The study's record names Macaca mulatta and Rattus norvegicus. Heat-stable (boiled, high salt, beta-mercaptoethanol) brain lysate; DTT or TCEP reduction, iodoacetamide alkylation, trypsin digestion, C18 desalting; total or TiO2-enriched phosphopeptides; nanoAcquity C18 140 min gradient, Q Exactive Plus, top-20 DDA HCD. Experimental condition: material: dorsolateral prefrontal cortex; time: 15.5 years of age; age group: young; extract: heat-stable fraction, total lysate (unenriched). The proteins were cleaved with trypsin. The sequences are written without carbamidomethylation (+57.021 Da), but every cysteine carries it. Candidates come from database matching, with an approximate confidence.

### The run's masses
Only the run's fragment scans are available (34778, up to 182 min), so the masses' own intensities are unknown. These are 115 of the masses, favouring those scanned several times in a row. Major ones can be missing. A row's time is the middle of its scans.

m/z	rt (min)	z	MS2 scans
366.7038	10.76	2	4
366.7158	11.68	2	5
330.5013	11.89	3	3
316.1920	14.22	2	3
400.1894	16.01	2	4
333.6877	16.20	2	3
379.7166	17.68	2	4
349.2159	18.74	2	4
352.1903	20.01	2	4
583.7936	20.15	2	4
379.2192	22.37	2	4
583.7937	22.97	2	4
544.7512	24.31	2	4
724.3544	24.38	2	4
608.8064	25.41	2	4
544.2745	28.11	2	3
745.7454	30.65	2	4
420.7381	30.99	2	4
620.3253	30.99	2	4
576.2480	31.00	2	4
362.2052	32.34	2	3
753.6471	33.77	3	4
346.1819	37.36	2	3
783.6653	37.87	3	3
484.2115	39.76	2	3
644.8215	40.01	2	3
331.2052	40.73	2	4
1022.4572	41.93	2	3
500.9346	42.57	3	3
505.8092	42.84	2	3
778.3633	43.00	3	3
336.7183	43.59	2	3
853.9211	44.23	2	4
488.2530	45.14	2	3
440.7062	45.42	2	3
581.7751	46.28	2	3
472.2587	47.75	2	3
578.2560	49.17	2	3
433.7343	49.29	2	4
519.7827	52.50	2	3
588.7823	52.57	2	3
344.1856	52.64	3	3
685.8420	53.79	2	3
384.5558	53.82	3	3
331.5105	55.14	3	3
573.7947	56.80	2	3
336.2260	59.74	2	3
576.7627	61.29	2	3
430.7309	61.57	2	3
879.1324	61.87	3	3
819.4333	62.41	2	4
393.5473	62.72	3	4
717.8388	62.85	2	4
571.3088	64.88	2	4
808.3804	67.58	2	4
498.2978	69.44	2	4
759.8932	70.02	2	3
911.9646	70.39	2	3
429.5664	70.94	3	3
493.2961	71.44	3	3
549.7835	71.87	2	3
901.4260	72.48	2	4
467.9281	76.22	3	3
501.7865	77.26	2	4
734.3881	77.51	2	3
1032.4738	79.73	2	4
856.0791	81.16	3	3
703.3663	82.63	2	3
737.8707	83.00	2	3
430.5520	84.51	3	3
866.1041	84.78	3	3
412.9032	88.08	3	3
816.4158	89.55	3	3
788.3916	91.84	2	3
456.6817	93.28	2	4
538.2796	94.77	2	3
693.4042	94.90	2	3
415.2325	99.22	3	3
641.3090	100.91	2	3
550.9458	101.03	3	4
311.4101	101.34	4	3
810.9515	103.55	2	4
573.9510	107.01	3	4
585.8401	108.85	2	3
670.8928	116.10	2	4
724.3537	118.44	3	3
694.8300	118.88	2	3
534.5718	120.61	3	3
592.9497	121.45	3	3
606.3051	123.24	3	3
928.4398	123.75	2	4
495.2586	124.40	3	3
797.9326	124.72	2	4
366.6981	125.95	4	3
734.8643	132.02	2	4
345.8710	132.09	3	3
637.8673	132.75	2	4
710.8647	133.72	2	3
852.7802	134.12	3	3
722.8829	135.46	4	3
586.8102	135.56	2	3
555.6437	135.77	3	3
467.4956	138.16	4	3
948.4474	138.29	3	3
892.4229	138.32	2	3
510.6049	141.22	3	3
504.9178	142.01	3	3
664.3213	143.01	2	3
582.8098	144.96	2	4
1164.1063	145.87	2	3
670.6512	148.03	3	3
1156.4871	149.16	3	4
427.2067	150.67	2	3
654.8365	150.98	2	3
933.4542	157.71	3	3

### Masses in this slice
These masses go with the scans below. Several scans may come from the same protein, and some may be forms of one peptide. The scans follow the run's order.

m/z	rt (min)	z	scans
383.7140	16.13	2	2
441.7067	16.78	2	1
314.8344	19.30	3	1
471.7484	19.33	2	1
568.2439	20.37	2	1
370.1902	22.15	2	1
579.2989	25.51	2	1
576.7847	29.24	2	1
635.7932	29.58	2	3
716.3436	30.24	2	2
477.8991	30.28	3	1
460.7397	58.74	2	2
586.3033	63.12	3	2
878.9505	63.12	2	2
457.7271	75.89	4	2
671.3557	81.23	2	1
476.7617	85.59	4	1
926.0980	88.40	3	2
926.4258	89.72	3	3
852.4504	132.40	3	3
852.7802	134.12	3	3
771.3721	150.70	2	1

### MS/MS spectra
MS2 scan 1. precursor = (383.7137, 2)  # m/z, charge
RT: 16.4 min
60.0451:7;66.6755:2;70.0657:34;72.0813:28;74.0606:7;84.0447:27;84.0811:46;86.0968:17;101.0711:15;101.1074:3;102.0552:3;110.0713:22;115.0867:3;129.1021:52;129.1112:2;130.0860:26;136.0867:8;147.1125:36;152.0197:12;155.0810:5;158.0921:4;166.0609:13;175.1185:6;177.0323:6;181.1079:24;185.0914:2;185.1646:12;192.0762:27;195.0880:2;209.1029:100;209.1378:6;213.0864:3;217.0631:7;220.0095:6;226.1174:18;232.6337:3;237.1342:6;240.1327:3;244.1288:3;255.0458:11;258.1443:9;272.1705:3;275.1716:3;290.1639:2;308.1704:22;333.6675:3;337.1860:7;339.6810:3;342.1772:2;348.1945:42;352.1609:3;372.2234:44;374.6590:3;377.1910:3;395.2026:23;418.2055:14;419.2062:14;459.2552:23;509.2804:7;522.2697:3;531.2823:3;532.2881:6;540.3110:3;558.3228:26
Proposed peptide: AHVSPQK
ID confidence: almost certain
From: Bassoon presynaptic cytomatrix protein (BSN, F7G7A7)
Peak identities:
60.0451  immonium S
70.0657  immonium P
72.0813  immonium V
84.0447  immonium Q-NH3
84.0811  immonium K-NH3
101.0711  immonium Q
101.1074  immonium K
110.0713  immonium H
129.1021  y1-H2O
130.0860  y1-NH3
147.1125  y1
181.1079  a2
185.0914  internal-SP
209.1029  b2
209.1378  internal-HV-CO
226.1174  internal-PQ
237.1342  internal-HV
258.1443  y2-NH3
275.1716  y2
290.1639  b3-H2O
308.1704  b3
339.6810  y6-NH3++
348.1945  y6++
372.2234  y3
377.1910  b4-H2O
395.2026  b4
459.2552  y4
540.3110  y5-H2O
558.3228  y5

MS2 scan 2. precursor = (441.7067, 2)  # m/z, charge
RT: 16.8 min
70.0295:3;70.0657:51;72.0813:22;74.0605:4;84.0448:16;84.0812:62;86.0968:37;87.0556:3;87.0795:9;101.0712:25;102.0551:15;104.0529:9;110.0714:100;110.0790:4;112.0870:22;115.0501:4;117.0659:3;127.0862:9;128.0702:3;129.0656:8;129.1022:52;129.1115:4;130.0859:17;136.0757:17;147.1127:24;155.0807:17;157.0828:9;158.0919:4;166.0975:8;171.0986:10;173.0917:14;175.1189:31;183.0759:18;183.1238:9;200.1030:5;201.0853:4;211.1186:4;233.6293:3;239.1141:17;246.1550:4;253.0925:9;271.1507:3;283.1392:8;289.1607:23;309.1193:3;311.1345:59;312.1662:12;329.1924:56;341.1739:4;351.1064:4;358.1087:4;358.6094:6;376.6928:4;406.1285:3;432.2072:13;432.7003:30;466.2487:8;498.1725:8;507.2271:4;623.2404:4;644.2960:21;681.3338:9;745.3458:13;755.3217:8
Proposed peptide: HTGEEPGR
ID confidence: highly likely
From: Bassoon presynaptic cytomatrix protein (BSN, F7G7A7)
Peak identities:
70.0657  immonium P
74.0605  immonium T
84.0448  immonium E-H2O
102.0551  immonium E
110.0714  immonium H
112.0870  immonium R-NH3
129.1115  immonium R
158.0919  y1-NH3
175.1189  y1
211.1186  a2
239.1141  b2
312.1662  y3-NH3
329.1924  y3
432.7003  p-H2O++
644.2960  y6
745.3458  y7

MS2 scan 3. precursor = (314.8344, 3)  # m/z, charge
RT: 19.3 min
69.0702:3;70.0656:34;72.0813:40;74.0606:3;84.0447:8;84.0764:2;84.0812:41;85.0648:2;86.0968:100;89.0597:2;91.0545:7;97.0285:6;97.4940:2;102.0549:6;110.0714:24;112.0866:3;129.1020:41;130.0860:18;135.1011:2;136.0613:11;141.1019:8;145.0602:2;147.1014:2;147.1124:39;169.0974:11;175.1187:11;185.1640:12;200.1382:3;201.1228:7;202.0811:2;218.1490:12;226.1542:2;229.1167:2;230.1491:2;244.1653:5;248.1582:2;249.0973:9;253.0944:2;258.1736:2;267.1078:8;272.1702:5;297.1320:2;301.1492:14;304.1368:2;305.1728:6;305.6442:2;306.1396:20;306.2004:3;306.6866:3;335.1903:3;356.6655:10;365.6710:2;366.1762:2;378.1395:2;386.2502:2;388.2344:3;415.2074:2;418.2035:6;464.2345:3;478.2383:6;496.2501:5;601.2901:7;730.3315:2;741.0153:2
Proposed peptide: LVEHESTK
ID confidence: almost certain
From: Bassoon presynaptic cytomatrix protein (BSN, F7G7A7)
Peak identities:
72.0813  immonium V
74.0606  y1++
84.0447  immonium E-H2O
84.0812  immonium K-NH3
86.0968  immonium L/I
102.0549  immonium E
110.0714  immonium H
129.1020  y1-H2O
130.0860  y1-NH3
147.1124  y1
185.1640  a2
201.1228  internal-VE-CO
229.1167  internal-VE
230.1491  y2-H2O
248.1582  y2
249.0973  internal-EH-H2O
267.1078  internal-EH
301.1492  y5++
335.1903  y3
356.6655  y6-H2O++
365.6710  y6++
366.1762  internal-VEH
415.2074  y7++
464.2345  y4
601.2901  y5
730.3315  y6

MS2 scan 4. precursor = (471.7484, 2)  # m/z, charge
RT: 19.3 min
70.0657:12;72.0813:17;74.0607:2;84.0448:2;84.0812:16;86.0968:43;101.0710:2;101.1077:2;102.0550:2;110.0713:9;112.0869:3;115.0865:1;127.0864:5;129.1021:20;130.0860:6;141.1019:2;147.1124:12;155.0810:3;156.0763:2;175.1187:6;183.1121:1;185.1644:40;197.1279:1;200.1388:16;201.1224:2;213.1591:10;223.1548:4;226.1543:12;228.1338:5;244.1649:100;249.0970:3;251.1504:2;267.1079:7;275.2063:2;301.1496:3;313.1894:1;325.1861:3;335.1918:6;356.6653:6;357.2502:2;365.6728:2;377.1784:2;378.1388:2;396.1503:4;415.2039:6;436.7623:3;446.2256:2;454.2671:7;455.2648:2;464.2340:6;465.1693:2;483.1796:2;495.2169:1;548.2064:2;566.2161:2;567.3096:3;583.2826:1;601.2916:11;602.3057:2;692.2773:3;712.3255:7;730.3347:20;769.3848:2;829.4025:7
The same neutral mass as scan 3, at another charge and at about the same time. Recurring here: that scan's y1, y3, y4, y5, y5++, y6, y6++ and y7++.
Proposed peptide: LVEHESTK
ID confidence: almost certain
From: Bassoon presynaptic cytomatrix protein (BSN, F7G7A7)
Peak identities:
72.0813  immonium V
74.0607  immonium T
84.0448  immonium E-H2O
84.0812  immonium K-NH3
86.0968  immonium L/I
101.1077  immonium K
102.0550  immonium E
110.0713  immonium H
129.1021  y1-H2O
130.0860  y1-NH3
147.1124  y1
185.1644  a2
213.1591  b2
249.0970  internal-EH-H2O
267.1079  internal-EH
301.1496  y5++
335.1918  y3
356.6653  y6-H2O++
365.6728  y6++
378.1388  internal-EHE-H2O
396.1503  internal-EHE
415.2039  y7++
446.2256  y4-H2O
464.2340  y4
483.1796  internal-EHES
495.2169  internal-VEHE
583.2826  y5-H2O
601.2916  y5
712.3255  y6-H2O
730.3347  y6
829.4025  y7

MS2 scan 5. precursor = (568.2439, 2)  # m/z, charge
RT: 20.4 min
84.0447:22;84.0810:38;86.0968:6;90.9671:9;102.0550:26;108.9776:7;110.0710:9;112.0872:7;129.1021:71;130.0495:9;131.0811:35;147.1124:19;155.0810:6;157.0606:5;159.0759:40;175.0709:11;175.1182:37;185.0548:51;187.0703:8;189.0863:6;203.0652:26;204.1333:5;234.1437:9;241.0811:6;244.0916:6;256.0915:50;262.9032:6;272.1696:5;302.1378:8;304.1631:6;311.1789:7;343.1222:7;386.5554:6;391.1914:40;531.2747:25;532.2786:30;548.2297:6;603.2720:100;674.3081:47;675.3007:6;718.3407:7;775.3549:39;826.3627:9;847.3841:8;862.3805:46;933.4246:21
Proposed peptide: DSASTAPDSQ[+0.9840]R
ID confidence: almost certain
From: Bassoon presynaptic cytomatrix protein (BSN, F7G7A7)
Peak identities:
112.0872  immonium R-NH3
131.0811  internal-SA-CO
159.0759  internal-SA
175.0709  a2
175.1182  y1
185.0548  b2-H2O
189.0863  internal-ST
203.0652  b2
256.0915  b3-H2O
302.1378  y5++
304.1631  y2
343.1222  b4-H2O
391.1914  y3
603.2720  y5
674.3081  y6
775.3549  y7
862.3805  y8
933.4246  y9

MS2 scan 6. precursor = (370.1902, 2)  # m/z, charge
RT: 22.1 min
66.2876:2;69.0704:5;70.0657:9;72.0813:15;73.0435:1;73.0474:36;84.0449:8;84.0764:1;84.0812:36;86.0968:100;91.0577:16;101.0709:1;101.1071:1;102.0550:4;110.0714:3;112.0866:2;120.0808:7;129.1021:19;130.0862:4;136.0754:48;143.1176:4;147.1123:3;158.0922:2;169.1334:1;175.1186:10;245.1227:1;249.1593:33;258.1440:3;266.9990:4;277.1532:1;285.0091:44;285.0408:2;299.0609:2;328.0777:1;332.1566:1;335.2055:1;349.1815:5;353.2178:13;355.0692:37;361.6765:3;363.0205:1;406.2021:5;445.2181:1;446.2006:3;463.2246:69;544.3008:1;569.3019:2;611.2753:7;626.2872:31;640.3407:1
Proposed peptide: IYGGSSR
ID confidence: almost certain
From: Bassoon presynaptic cytomatrix protein (BSN, F7G7A7)
Peak identities:
86.0968  immonium L/I
112.0866  immonium R-NH3
136.0754  immonium Y
158.0922  y1-NH3
175.1186  y1
245.1227  y2-NH3
249.1593  a2
277.1532  b2
332.1566  y3-NH3
349.1815  y3
361.6765  p-NH3++
406.2021  y4
445.2181  y5-H2O
446.2006  y5-NH3
463.2246  y5
626.2872  y6

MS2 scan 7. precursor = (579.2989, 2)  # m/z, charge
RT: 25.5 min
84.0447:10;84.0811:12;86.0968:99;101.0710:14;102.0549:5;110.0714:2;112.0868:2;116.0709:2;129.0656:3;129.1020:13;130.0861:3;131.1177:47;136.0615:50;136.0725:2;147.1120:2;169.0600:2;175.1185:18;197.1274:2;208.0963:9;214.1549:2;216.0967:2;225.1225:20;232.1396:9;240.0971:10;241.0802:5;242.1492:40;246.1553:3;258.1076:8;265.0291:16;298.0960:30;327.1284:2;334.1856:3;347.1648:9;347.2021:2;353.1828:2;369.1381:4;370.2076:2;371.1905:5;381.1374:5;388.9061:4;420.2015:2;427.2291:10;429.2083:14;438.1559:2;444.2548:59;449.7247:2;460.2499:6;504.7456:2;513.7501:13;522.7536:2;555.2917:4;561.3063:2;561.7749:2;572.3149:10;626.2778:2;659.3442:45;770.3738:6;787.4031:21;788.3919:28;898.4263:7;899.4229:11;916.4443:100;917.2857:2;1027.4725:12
Proposed peptide: LQQ[+0.9840]QSQPTAR
ID confidence: more likely than not
Alternative assignments: LQQQ[+0.9840]SQPTAR (less likely)
The site of the modification is ambiguous.
From: Bassoon presynaptic cytomatrix protein (BSN, F7G7A7)
Peak identities for the leading candidate:
84.0447  immonium Q-NH3
86.0968  immonium L/I
101.0710  immonium Q
112.0868  immonium R-NH3
175.1185  y1
214.1549  a2
216.0967  internal-QS
225.1225  b2-NH3
242.1492  b2
246.1553  y2
258.1076  internal-QQ[+0.9840]
347.2021  y3
353.1828  b3-H2O
371.1905  b3
427.2291  y4-NH3
444.2548  y4
449.7247  y8-H2O++
513.7501  y9-H2O++
522.7536  y9++
555.2917  y5-NH3
572.3149  y5
659.3442  y6
770.3738  y7-NH3
787.4031  y7
898.4263  y8-H2O
899.4229  y8-NH3
916.4443  y8
1027.4725  y9-NH3

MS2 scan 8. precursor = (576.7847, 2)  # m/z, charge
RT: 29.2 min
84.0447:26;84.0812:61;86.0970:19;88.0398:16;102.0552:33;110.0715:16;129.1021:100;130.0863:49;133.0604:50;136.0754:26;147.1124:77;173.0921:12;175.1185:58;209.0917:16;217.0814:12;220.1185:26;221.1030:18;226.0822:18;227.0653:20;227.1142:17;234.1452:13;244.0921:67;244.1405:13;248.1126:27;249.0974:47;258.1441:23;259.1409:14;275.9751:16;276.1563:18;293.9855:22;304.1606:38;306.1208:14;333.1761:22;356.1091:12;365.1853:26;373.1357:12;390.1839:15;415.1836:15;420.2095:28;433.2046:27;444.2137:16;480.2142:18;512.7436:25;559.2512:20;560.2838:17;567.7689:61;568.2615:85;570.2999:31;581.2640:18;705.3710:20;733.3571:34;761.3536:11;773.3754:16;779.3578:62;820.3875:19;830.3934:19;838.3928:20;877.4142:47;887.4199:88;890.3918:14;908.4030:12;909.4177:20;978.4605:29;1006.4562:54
Proposed peptide: SRAPSAYSGEK
ID confidence: almost certain
From: Bassoon presynaptic cytomatrix protein (BSN, F7G7A7)
Peak identities:
84.0447  immonium E-H2O
84.0812  immonium K-NH3
102.0552  immonium E
129.1021  y1-H2O
130.0863  y1-NH3
136.0754  immonium Y
147.1124  y1
227.1142  b2-NH3
244.1405  b2
258.1441  y2-H2O
276.1563  y2
333.1761  y3
420.2095  y4
568.2615  p-NH3++
570.2999  b6
705.3710  a7
733.3571  b7
820.3875  b8
838.3928  y8
877.4142  b9
909.4177  y9
978.4605  a10
1006.4562  b10

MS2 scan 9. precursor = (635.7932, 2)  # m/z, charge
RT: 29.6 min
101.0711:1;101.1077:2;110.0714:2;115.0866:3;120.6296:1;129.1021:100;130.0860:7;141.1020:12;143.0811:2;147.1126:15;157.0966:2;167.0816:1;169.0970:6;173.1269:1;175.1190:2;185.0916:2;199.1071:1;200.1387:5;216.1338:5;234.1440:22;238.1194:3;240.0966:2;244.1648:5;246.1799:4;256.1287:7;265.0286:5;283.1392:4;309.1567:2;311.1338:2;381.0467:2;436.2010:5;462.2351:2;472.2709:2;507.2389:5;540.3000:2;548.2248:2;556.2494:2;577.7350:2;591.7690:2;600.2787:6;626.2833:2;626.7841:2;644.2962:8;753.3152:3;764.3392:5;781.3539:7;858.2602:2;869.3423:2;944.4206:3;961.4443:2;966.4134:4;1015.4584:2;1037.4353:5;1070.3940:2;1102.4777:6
Proposed peptide: APSAYHHASDSK
ID confidence: almost certain
From: Bassoon presynaptic cytomatrix protein (BSN, F7G7A7)
Peak identities:
101.1077  immonium K
110.0714  immonium H
129.1021  y1-H2O
130.0860  y1-NH3
141.1020  a2
147.1126  y1
157.0966  internal-PS-CO
167.0816  internal-PS-H2O
169.0970  b2
185.0916  internal-PS
216.1338  y2-H2O
234.1440  y2
238.1194  b3-H2O
256.1287  b3
309.1567  b4-H2O
436.2010  y4
507.2389  y5
556.2494  internal-PSAYH
591.7690  y11-NH3++
600.2787  y11++
626.2833  y6-H2O
626.7841  p-H2O++
644.2962  y6
764.3392  b7
781.3539  y7
944.4206  y8
1015.4584  y9
1037.4353  b10
1102.4777  y10

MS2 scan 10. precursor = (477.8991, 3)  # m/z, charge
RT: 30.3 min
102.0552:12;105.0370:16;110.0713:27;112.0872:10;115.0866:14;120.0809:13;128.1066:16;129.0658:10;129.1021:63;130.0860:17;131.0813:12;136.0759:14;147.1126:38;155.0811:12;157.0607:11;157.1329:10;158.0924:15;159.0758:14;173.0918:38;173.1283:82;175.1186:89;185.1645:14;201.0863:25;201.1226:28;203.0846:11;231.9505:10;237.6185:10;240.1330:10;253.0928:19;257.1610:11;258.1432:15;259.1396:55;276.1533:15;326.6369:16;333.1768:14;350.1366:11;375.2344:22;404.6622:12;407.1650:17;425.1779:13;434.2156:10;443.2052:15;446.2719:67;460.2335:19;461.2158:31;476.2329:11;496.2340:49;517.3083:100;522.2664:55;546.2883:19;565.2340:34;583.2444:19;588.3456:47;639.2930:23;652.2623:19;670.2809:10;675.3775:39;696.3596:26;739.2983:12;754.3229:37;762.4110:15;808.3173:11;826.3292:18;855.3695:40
Proposed peptide: HDATASSSSAAATVR
ID confidence: almost certain
From: Bassoon presynaptic cytomatrix protein (BSN, F7G7A7)
Peak identities:
110.0713  immonium H
112.0872  immonium R-NH3
131.0813  internal-AS-CO
155.0811  internal-AT-H2O
158.0924  y1-NH3
159.0758  internal-AS
173.0918  internal-AT
173.1283  internal-TV-CO
175.1186  y1
201.1226  internal-TV
253.0928  b2
257.1610  y2-NH3
326.6369  b7-H2O++
375.2344  y3
407.1650  b4-H2O
425.1779  b4
446.2719  y4
517.3083  y5
565.2340  b6-H2O
583.2444  b6
588.3456  y6
652.2623  b7-H2O
670.2809  b7
675.3775  y7
739.2983  b8-H2O
762.4110  y8
826.3292  b9-H2O

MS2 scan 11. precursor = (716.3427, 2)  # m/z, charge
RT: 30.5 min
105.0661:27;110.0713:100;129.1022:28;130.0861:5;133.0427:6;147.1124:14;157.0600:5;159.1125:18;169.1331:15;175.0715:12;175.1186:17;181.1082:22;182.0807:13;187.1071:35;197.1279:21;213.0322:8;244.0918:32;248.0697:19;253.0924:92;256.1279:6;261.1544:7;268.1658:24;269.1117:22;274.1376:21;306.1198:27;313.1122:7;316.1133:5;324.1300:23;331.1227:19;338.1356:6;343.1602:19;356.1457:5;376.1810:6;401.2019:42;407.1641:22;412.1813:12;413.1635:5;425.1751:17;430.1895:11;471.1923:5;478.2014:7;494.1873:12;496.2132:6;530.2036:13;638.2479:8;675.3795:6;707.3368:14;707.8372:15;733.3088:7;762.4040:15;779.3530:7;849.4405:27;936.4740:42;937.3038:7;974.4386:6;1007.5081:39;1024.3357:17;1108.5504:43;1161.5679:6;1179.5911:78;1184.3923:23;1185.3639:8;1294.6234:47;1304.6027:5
The same neutral mass as scan 10, at another charge and at about the same time. The peaks in common include that scan's b2, b4, y1, y7 and y8.
Proposed peptide: HDATASSSSAAATVR
ID confidence: almost certain
From: Bassoon presynaptic cytomatrix protein (BSN, F7G7A7)
Peak identities:
110.0713  immonium H
157.0600  internal-SS-H2O
175.0715  internal-SS
175.1186  y1
253.0924  b2
306.1198  b3-H2O
324.1300  b3
407.1641  b4-H2O
425.1751  b4
478.2014  b5-H2O
496.2132  b5
675.3795  y7
707.3368  p-H2O++
707.8372  p-NH3++
762.4040  y8
849.4405  y9
936.4740  y10
1007.5081  y11
1108.5504  y12
1161.5679  y13-H2O
1179.5911  y13
1294.6234  y14

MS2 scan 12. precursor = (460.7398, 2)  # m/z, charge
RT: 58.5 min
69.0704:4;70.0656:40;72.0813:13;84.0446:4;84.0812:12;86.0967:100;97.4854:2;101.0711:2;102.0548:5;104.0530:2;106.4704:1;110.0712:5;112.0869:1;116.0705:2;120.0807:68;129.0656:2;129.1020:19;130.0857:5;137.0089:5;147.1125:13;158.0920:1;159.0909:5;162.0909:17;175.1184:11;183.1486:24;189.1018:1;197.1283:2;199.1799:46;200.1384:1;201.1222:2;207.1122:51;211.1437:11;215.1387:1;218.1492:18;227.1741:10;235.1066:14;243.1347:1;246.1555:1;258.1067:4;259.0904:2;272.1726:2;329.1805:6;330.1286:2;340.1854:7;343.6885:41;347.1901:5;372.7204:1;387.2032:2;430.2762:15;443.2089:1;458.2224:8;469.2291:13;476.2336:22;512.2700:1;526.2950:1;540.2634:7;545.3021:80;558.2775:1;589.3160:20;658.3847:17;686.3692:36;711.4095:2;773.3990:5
Proposed peptide: FSPIEEAK
ID confidence: almost certain
From: Bassoon presynaptic cytomatrix protein (BSN, F7G7A7)
Peak identities:
70.0656  immonium P
84.0446  immonium E-H2O
84.0812  immonium K-NH3
86.0967  immonium L/I
102.0548  immonium E
120.0807  immonium F
129.1020  y1-H2O
130.0857  y1-NH3
147.1125  y1
183.1486  internal-PI-CO
200.1384  y2-H2O
201.1222  y2-NH3
207.1122  a2
211.1437  internal-PI
215.1387  internal-IE-CO
218.1492  y2
235.1066  b2
243.1347  internal-IE
259.0904  internal-EE
329.1805  y3-H2O
330.1286  internal-EEA
340.1854  internal-PIE
343.6885  y6++
347.1901  y3
387.2032  y7++
443.2089  internal-IEEA
458.2224  y4-H2O
469.2291  internal-PIEE
476.2336  y4
540.2634  internal-PIEEA
589.3160  y5
686.3692  y6
773.3990  y7

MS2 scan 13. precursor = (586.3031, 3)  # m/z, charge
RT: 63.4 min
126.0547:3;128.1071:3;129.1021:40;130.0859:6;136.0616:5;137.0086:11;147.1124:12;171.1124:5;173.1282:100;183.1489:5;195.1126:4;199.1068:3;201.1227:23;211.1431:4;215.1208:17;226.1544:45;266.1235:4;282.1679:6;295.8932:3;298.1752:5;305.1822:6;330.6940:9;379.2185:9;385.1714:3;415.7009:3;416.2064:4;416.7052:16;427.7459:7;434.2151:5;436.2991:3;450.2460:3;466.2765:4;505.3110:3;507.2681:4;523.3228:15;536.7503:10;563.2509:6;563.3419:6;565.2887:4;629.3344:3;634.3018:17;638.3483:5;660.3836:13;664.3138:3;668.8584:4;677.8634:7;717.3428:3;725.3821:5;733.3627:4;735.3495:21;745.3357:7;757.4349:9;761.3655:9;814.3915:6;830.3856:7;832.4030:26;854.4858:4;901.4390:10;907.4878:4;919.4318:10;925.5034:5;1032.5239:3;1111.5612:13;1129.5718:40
Proposed peptide: SLSDPKPLSPTAEESAK
ID confidence: almost certain
From: Bassoon presynaptic cytomatrix protein (BSN, F7G7A7)
Peak identities:
129.1021  y1-H2O
130.0859  y1-NH3
147.1124  y1
171.1124  internal-PT-CO
173.1282  a2
183.1489  internal-PL-CO
199.1068  internal-PT
201.1227  b2
211.1431  internal-PL
226.1544  internal-PK
298.1752  internal-PLS
305.1822  y3
385.1714  b4-H2O
416.7052  y8++
523.3228  internal-PKPLS
565.2887  y11++
629.3344  y12++
634.3018  y6
668.8584  y13-H2O++
677.8634  y13++
717.3428  y7-H2O
725.3821  b7
735.3495  y7
814.3915  y8-H2O
832.4030  y8
907.4878  b9-H2O
919.4318  y9
925.5034  b9
1032.5239  y10
1111.5612  y11-H2O
1129.5718  y11

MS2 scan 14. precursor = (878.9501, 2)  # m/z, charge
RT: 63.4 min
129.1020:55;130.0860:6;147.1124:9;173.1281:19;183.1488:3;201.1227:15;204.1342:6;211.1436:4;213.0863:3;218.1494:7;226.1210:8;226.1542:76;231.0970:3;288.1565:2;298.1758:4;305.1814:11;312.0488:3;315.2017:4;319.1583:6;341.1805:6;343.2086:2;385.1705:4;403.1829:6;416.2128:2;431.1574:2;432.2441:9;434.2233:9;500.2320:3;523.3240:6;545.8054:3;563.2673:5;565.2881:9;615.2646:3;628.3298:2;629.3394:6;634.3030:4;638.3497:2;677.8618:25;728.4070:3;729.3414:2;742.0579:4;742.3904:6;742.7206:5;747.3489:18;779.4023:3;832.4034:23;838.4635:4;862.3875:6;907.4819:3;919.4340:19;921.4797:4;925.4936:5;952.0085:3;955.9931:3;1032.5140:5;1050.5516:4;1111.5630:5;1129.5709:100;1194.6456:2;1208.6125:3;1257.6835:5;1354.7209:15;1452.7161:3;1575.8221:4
The same neutral mass as scan 13, in a different charge state and at about the same time. Recurring here: scan 13's y6, y8, y9, y10, y11, y11++, y12++ and y13++.
Proposed peptide: SLSDPKPLSPTAEESAK
ID confidence: almost certain
From: Bassoon presynaptic cytomatrix protein (BSN, F7G7A7)
Peak identities:
129.1020  y1-H2O
130.0860  y1-NH3
147.1124  y1
173.1281  a2
183.1488  internal-PL-CO
201.1227  b2
211.1436  internal-PL
213.0863  internal-DP
218.1494  y2
226.1542  internal-PK
288.1565  b3
298.1758  internal-PLS
305.1814  y3
341.1805  internal-DPK
385.1705  b4-H2O
403.1829  b4
416.2128  y4-H2O
434.2233  y4
500.2320  b5
523.3240  internal-PKPLS
563.2673  y5
565.2881  y11++
615.2646  internal-PTAEES
628.3298  b6
629.3394  y12++
634.3030  y6
677.8618  y13++
832.4034  y8
838.4635  b8
907.4819  b9-H2O
919.4340  y9
925.4936  b9
1032.5140  y10
1111.5630  y11-H2O
1129.5709  y11
1194.6456  b12
1354.7209  y13
1452.7161  b14

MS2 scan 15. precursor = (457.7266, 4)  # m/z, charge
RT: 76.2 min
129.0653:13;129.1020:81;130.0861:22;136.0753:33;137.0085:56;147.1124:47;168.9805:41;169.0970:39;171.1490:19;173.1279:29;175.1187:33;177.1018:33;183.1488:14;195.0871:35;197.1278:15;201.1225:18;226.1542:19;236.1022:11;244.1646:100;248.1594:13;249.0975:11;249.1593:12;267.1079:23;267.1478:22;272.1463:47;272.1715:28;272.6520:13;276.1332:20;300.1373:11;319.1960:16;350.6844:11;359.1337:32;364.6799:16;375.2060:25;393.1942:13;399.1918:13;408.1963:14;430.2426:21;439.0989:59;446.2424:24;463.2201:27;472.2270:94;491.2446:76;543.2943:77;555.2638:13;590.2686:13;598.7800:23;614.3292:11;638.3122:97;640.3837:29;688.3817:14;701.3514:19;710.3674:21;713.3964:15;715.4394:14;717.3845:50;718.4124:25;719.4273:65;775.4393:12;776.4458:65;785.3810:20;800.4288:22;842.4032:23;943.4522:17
Proposed peptide: HEARPHSQPSSAPAMPK
ID confidence: almost certain
From: Bassoon presynaptic cytomatrix protein (BSN, F7G7A7)
Peak identities:
129.1020  y1-H2O
130.0861  y1-NH3
147.1124  y1
226.1542  y2-H2O
244.1646  y2
249.0975  b2-H2O
267.1079  b2
272.1463  y5++
300.1373  internal-PAM
364.6799  b6++
375.2060  y3
399.1918  b7-H2O++
408.1963  b7++
446.2424  y4
463.2201  b8-H2O++
472.2270  b8++
543.2943  y5
555.2638  b10-H2O++
598.7800  b11-H2O++
614.3292  y6
701.3514  y7
943.4522  b8

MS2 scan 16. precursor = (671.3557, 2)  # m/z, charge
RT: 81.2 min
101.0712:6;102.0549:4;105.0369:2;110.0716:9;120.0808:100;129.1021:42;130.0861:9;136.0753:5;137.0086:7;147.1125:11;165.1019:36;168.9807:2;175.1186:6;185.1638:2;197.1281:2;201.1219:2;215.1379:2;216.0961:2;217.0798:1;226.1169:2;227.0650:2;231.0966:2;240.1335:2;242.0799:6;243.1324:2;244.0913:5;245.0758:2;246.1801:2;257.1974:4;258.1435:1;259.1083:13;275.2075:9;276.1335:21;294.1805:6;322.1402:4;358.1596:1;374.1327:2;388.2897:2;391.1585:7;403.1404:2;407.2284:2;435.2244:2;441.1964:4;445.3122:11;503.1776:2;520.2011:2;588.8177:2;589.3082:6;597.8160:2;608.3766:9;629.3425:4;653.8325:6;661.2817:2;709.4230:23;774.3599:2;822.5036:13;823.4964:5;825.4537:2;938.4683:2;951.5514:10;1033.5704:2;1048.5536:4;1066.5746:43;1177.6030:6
Proposed peptide: FQDEITYGLKK
ID confidence: almost certain
From: Bassoon presynaptic cytomatrix protein (BSN, F7G7A7)
Peak identities:
101.0712  immonium Q
102.0549  immonium E
120.0808  immonium F
129.1021  y1-H2O
130.0861  y1-NH3
136.0753  immonium Y
147.1125  y1
197.1281  internal-IT-H2O
215.1379  internal-IT
216.0961  internal-QD-CO
217.0798  internal-DE-CO
227.0650  internal-DE-H2O
243.1324  internal-EI
244.0913  internal-QD
245.0758  internal-DE
257.1974  y2-H2O
259.1083  b2-NH3
275.2075  y2
276.1335  b2
322.1402  internal-TYG
358.1596  internal-DEI
374.1327  b3-NH3
388.2897  y3
391.1585  b3
435.2244  internal-ITYG
445.3122  y4
503.1776  b4-NH3
520.2011  b4
588.8177  y10-H2O++
597.8160  y10++
608.3766  y5
709.4230  y6
822.5036  y7
951.5514  y8
1048.5536  y9-H2O
1066.5746  y9
1177.6030  b10-H2O

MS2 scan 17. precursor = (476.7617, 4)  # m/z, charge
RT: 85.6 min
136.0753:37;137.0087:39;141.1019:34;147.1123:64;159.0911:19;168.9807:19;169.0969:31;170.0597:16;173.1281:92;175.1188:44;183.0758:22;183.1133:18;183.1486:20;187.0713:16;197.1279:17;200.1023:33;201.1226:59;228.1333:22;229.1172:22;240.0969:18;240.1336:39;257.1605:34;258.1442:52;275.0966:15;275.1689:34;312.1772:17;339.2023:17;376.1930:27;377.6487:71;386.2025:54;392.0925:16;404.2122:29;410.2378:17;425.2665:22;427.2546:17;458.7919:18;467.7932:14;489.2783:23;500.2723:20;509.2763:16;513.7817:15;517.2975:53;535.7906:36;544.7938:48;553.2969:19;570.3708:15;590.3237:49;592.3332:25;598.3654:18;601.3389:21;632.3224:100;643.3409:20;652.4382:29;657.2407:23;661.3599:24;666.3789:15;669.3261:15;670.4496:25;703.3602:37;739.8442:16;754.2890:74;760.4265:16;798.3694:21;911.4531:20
Proposed peptide: APLQKPHQTSLADLEQK
ID confidence: almost certain
From: Bassoon presynaptic cytomatrix protein (BSN, F7G7A7)
Peak identities:
141.1019  a2
147.1123  y1
169.0969  b2
257.1605  y2-H2O
258.1442  y2-NH3
275.1689  y2
339.2023  internal-PLQ
386.2025  y3-H2O
404.2122  y3
410.2378  b4
500.2723  y4-NH3
517.2975  y4
535.7906  b10-H2O++
544.7938  b10++
592.3332  b11-H2O++
601.3389  b11++
632.3224  y5
703.3602  y6

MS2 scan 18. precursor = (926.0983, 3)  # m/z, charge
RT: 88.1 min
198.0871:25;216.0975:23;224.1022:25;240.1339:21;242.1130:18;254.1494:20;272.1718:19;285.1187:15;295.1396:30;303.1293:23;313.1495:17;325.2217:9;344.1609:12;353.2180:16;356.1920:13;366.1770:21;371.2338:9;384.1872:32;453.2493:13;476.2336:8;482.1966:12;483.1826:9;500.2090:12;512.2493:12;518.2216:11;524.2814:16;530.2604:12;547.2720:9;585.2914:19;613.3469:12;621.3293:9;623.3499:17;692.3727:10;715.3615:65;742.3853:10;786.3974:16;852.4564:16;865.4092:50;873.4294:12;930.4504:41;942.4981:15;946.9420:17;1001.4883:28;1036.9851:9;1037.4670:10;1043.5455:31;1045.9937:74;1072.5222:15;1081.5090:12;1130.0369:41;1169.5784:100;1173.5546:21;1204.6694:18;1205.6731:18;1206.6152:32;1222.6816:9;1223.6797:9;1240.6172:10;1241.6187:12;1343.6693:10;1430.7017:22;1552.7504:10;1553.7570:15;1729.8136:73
Proposed peptide: GSASQSPAPTYPSDSHYTSLEQNVPR
ID confidence: almost certain
From: Bassoon presynaptic cytomatrix protein (BSN, F7G7A7)
Peak identities:
198.0871  b3-H2O
216.0975  b3
272.1718  y2
285.1187  b4-H2O
295.1396  internal-QSP-H2O
303.1293  b4
313.1495  internal-QSP
384.1872  internal-QSPA
500.2090  b6-H2O
518.2216  b6
530.2604  internal-PAPTY
613.3469  y5
742.3853  y6
865.4092  y15++
942.4981  y8
946.9420  y16++
1036.9851  y18-H2O++
1043.5455  y9
1045.9937  y18++
1081.5090  y19++
1130.0369  y20++
1173.5546  y21++
1206.6152  y10
1343.6693  y11
1430.7017  y12
1729.8136  y15
Probable second peptide in the scan: LASVPAGGAVAVSAAPGSAAPAAGSAPAAAEEK, charge 3, m/z 925.48; its peaks: y4 476.2336, y5 547.2720, y7 715.3615, y8 786.3974, y9 873.4294, y10 930.4504, y11 1001.4883, y12 1072.5222, y13 1169.5784, b15 1222.6816, y14 1240.6172, y18 1552.7504

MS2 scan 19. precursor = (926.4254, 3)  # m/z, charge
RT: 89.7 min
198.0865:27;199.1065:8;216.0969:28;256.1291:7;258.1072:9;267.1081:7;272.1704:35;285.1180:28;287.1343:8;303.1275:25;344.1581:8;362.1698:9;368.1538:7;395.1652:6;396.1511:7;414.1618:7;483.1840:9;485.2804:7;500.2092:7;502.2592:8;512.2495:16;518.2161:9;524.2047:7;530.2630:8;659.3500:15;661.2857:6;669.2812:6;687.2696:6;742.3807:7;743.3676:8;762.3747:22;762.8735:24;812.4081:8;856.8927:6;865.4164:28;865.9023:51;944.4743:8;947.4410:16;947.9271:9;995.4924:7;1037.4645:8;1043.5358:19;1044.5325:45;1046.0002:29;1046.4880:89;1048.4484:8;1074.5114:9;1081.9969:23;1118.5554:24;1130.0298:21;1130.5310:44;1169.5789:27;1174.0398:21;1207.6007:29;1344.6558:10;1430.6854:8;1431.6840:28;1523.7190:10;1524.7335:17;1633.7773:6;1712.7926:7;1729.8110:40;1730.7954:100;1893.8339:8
Against scan 18, this peptide measures about 0.98 Da heavier. Recurring here: scan 18's b3, b4, b6 and y2. Shifted by that mass: scan 18's y6 to 743.3676, y9 to 1044.5325, y10 to 1207.6007, y11 to 1344.6558, y12 to 1431.6840.
Proposed peptide: GSASQSPAPTYPSDSHYTSLEQ[+0.9840]NVPR
ID confidence: highly likely
From: Bassoon presynaptic cytomatrix protein (BSN, F7G7A7)
Peak identities:
198.0865  b3-H2O
199.1065  internal-PT
216.0969  b3
256.1291  internal-SPA
272.1704  y2
285.1180  b4-H2O
287.1343  internal-ASQ
303.1275  b4
344.1581  internal-PTY-H2O
362.1698  internal-PTY
414.1618  b5-NH3
485.2804  y4
500.2092  b6-H2O
518.2161  b6
530.2630  internal-PAPTY
661.2857  internal-PTYPSD
669.2812  b8-NH3
687.2696  internal-PSDSHY
743.3676  y6
856.8927  y15-H2O++
865.9023  y15++
947.4410  y16++
1037.4645  y18-H2O++
1044.5325  y9
1046.4880  y18++
1081.9969  y19++
1130.5310  y20++
1174.0398  y21++
1207.6007  y10
1344.6558  y11
1431.6840  y12
1633.7773  y14
1712.7926  y15-H2O
1730.7954  y15
1893.8339  y16

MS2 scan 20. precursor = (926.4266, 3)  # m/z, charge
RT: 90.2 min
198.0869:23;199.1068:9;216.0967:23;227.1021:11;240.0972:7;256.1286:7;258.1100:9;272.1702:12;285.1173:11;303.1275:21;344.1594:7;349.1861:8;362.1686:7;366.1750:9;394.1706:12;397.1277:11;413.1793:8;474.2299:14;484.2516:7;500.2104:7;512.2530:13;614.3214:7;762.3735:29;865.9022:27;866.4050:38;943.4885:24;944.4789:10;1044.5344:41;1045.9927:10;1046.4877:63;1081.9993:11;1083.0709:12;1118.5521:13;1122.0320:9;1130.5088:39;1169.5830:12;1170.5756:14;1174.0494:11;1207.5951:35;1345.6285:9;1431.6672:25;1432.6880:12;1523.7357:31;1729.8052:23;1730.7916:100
Same precursor as scan 19. A modification may sit on another residue here, which would move the fragments between the two sites. Shared peaks include that scan's y10, y12, y15, y15++, y18++, y19++, y20++ and y21++.
Proposed peptide: GSASQSPAPTYPSDSHYTSLEQN[+0.9840]VPR
ID confidence: about even
Alternative assignments: GSASQSPAPTYPSDSHYTSLEQ[+0.9840]NVPR (about even)
The site of the modification is ambiguous.
From: Bassoon presynaptic cytomatrix protein (BSN, F7G7A7)
Peak identities for the leading candidate:
198.0869  b3-H2O
199.1068  internal-PT
216.0967  b3
240.0972  internal-EQ-H2O
256.1286  internal-SPA
258.1100  internal-EQ
272.1702  y2
285.1173  b4-H2O
303.1275  b4
344.1594  internal-PTY-H2O
362.1686  internal-PTY
413.1793  b5-H2O
500.2104  b6-H2O
614.3214  y5
865.9022  y15++
866.4050  b10-H2O
943.4885  y8
1044.5344  y9
1046.4877  y18++
1081.9993  y19++
1122.0320  y20-NH3++
1130.5088  y20++
1174.0494  y21++
1207.5951  y10
1431.6672  y12
1730.7916  y15

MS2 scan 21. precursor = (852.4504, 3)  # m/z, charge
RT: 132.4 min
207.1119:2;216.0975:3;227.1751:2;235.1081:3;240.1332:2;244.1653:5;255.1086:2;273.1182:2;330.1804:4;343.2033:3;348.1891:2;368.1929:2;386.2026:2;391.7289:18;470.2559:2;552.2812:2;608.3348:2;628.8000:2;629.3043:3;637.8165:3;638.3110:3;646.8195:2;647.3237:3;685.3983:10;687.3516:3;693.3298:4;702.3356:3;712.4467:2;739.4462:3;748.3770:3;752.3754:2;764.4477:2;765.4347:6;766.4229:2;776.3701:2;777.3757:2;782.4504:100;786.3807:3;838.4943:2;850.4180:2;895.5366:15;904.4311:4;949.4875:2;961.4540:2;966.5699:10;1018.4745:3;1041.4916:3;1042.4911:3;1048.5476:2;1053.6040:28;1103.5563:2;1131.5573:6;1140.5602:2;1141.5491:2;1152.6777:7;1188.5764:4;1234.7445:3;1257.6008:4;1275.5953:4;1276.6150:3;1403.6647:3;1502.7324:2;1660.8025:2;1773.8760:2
Proposed peptide: FSLYQHQGGLGSQVSALPPNSLVR
ID confidence: almost certain
From: Bassoon presynaptic cytomatrix protein (BSN, F7G7A7)
Peak identities:
207.1119  a2
216.0975  internal-SQ
235.1081  b2
255.1086  internal-GSQ-H2O
273.1182  internal-GSQ
330.1804  b3-H2O
343.2033  y6++
348.1891  b3
386.2026  internal-LGSQ
391.7289  y7++
608.3348  internal-PPNSLV
629.3043  b12-H2O++
638.3110  b12++
685.3983  y6
693.3298  b13-H2O++
702.3356  b13++
748.3770  a6
764.4477  y7-H2O
765.4347  y7-NH3
776.3701  b6
782.4504  y7
786.3807  b15-H2O++
895.5366  y8
904.4311  b7
961.4540  b8
966.5699  y9
1018.4745  b9
1053.6040  y10
1103.5563  a10
1131.5573  b10
1152.6777  y11
1188.5764  b11
1257.6008  b12-H2O
1275.5953  b12
1403.6647  b13
1502.7324  b14
1660.8025  b16
1773.8760  b17

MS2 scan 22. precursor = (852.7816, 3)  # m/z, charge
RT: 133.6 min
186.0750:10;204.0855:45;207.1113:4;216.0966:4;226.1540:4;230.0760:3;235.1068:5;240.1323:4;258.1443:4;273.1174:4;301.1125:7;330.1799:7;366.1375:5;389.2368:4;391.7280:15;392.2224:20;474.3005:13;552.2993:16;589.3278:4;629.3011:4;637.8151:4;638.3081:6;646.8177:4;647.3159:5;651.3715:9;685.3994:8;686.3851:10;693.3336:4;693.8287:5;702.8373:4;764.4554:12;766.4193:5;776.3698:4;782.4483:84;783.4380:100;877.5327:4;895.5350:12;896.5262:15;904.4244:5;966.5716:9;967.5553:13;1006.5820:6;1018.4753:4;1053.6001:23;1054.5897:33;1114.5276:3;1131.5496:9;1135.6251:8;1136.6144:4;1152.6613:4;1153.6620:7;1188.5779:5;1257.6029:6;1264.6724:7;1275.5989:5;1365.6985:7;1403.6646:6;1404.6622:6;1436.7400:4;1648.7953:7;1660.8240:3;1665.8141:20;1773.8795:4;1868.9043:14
Against scan 21, this peptide measures about 0.99 Da heavier. The peaks in common include that scan's b9, b10, b11, b12, b12++, b13, b16 and b17. Moved by the same mass, divided by the ion's charge: scan 21's y6 to 686.3851, y7 to 783.4380, y7++ to 392.2224, y8 to 896.5262, y9 to 967.5553.
Proposed peptide: FSLYQHQGGLGSQVSALPPN[+0.9840]SLVR
ID confidence: more likely than not
Alternative assignments: FSLYQHQGGLGSQVSALPPNSLVR via the M+1 peak (less likely)
From: Bassoon presynaptic cytomatrix protein (BSN, F7G7A7)
Peak identities for the leading candidate:
207.1113  a2
216.0966  internal-SQ
235.1068  b2
240.1323  internal-LGS-H2O
258.1443  internal-LGS
273.1174  internal-GSQ
330.1799  b3-H2O
392.2224  y7++
474.3005  y4
589.3278  y5
629.3011  b12-H2O++
638.3081  b12++
686.3851  y6
693.3336  b13-H2O++
693.8287  b13-NH3++
766.4193  y7-NH3
776.3698  b6
783.4380  y7
896.5262  y8
904.4244  b7
967.5553  y9
1018.4753  b9
1054.5897  y10
1114.5276  b10-NH3
1131.5496  b10
1135.6251  y11-H2O
1136.6144  y11-NH3
1153.6620  y11
1188.5779  b11
1257.6029  b12-H2O
1264.6724  y12-NH3
1275.5989  b12
1403.6646  b13
1404.6622  b13 isotope
1660.8240  b16
1773.8795  b17

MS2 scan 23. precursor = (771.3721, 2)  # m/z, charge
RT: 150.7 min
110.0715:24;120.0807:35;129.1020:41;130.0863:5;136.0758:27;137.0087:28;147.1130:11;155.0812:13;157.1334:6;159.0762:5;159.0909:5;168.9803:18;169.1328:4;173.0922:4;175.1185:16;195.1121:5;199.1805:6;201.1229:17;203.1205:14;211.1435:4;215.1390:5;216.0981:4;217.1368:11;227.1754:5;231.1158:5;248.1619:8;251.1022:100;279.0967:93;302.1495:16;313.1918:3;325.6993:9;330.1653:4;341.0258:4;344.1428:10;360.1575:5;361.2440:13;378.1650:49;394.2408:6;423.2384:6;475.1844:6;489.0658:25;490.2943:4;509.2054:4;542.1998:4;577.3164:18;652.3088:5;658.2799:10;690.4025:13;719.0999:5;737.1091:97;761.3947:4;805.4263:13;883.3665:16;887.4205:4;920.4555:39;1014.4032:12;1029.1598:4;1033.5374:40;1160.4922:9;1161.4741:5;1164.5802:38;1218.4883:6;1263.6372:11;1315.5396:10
Proposed peptide: N[+0.9840]YVMIDDISELTK
ID confidence: almost certain
From: Bassoon presynaptic cytomatrix protein (BSN, F7G7A7)
Peak identities:
129.1020  y1-H2O
130.0863  y1-NH3
136.0758  immonium Y
147.1130  y1
201.1229  internal-IS
203.1205  internal-VM-CO
215.1390  internal-LT
231.1158  internal-VM
248.1619  y2
251.1022  a2
279.0967  b2
330.1653  internal-ISE
344.1428  internal-IDD
360.1575  b3-H2O
361.2440  y3
378.1650  b3
475.1844  internal-MIDD
509.2054  b4
577.3164  y5
690.4025  y6
805.4263  y7
920.4555  y8
1033.5374  y9
1164.5802  y10
1263.6372  y11

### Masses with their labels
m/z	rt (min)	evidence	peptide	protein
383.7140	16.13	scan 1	AHVSPQK	BSN
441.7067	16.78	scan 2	HTGEEPGR	BSN
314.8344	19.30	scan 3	LVEHESTK	BSN
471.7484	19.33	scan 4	LVEHESTK	BSN
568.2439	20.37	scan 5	DSASTAPDSQ[+0.9840]R	BSN
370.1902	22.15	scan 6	IYGGSSR	BSN
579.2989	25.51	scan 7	LQQ[+0.9840]QSQPTAR (site uncertain)	BSN
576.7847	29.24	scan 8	SRAPSAYSGEK	BSN
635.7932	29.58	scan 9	APSAYHHASDSK	BSN
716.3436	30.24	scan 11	HDATASSSSAAATVR	BSN
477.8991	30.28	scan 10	HDATASSSSAAATVR	BSN
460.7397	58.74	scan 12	FSPIEEAK	BSN
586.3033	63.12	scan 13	SLSDPKPLSPTAEESAK	BSN
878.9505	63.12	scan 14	SLSDPKPLSPTAEESAK	BSN
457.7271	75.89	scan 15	HEARPHSQPSSAPAMPK	BSN
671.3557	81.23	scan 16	FQDEITYGLKK	BSN
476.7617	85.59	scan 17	APLQKPHQTSLADLEQK	BSN
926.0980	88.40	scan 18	GSASQSPAPTYPSDSHYTSLEQNVPR	BSN
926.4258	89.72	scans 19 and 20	GSASQSPAPTYPSDSHYTSLEQ[+0.9840]NVPR	BSN
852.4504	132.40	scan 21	FSLYQHQGGLGSQVSALPPNSLVR	BSN
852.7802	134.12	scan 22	FSLYQHQGGLGSQVSALPPN[+0.9840]SLVR (modification uncertain)	BSN
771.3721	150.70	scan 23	N[+0.9840]YVMIDDISELTK	BSN

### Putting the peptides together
- Scans 1, 2, 3, 4, 5, 6, 7, 8, 9, 10, 11, 12, 13, 14, 15, 16, 17, 18, 19, 20, 21, 22 and 23: 17 peptides of Bassoon presynaptic cytomatrix protein (BSN, F7G7A7). These scans cover residues 2427-2441, 2602-2608, 2631-2647, 2650-2673, 2732-2739, 2922-2938, 2986-3035, 3154-3161, 3186-3196, 3219-3236, 3441-3448, 3461-3477, 3495-3506 and 3595-3604 of its 3722 residues.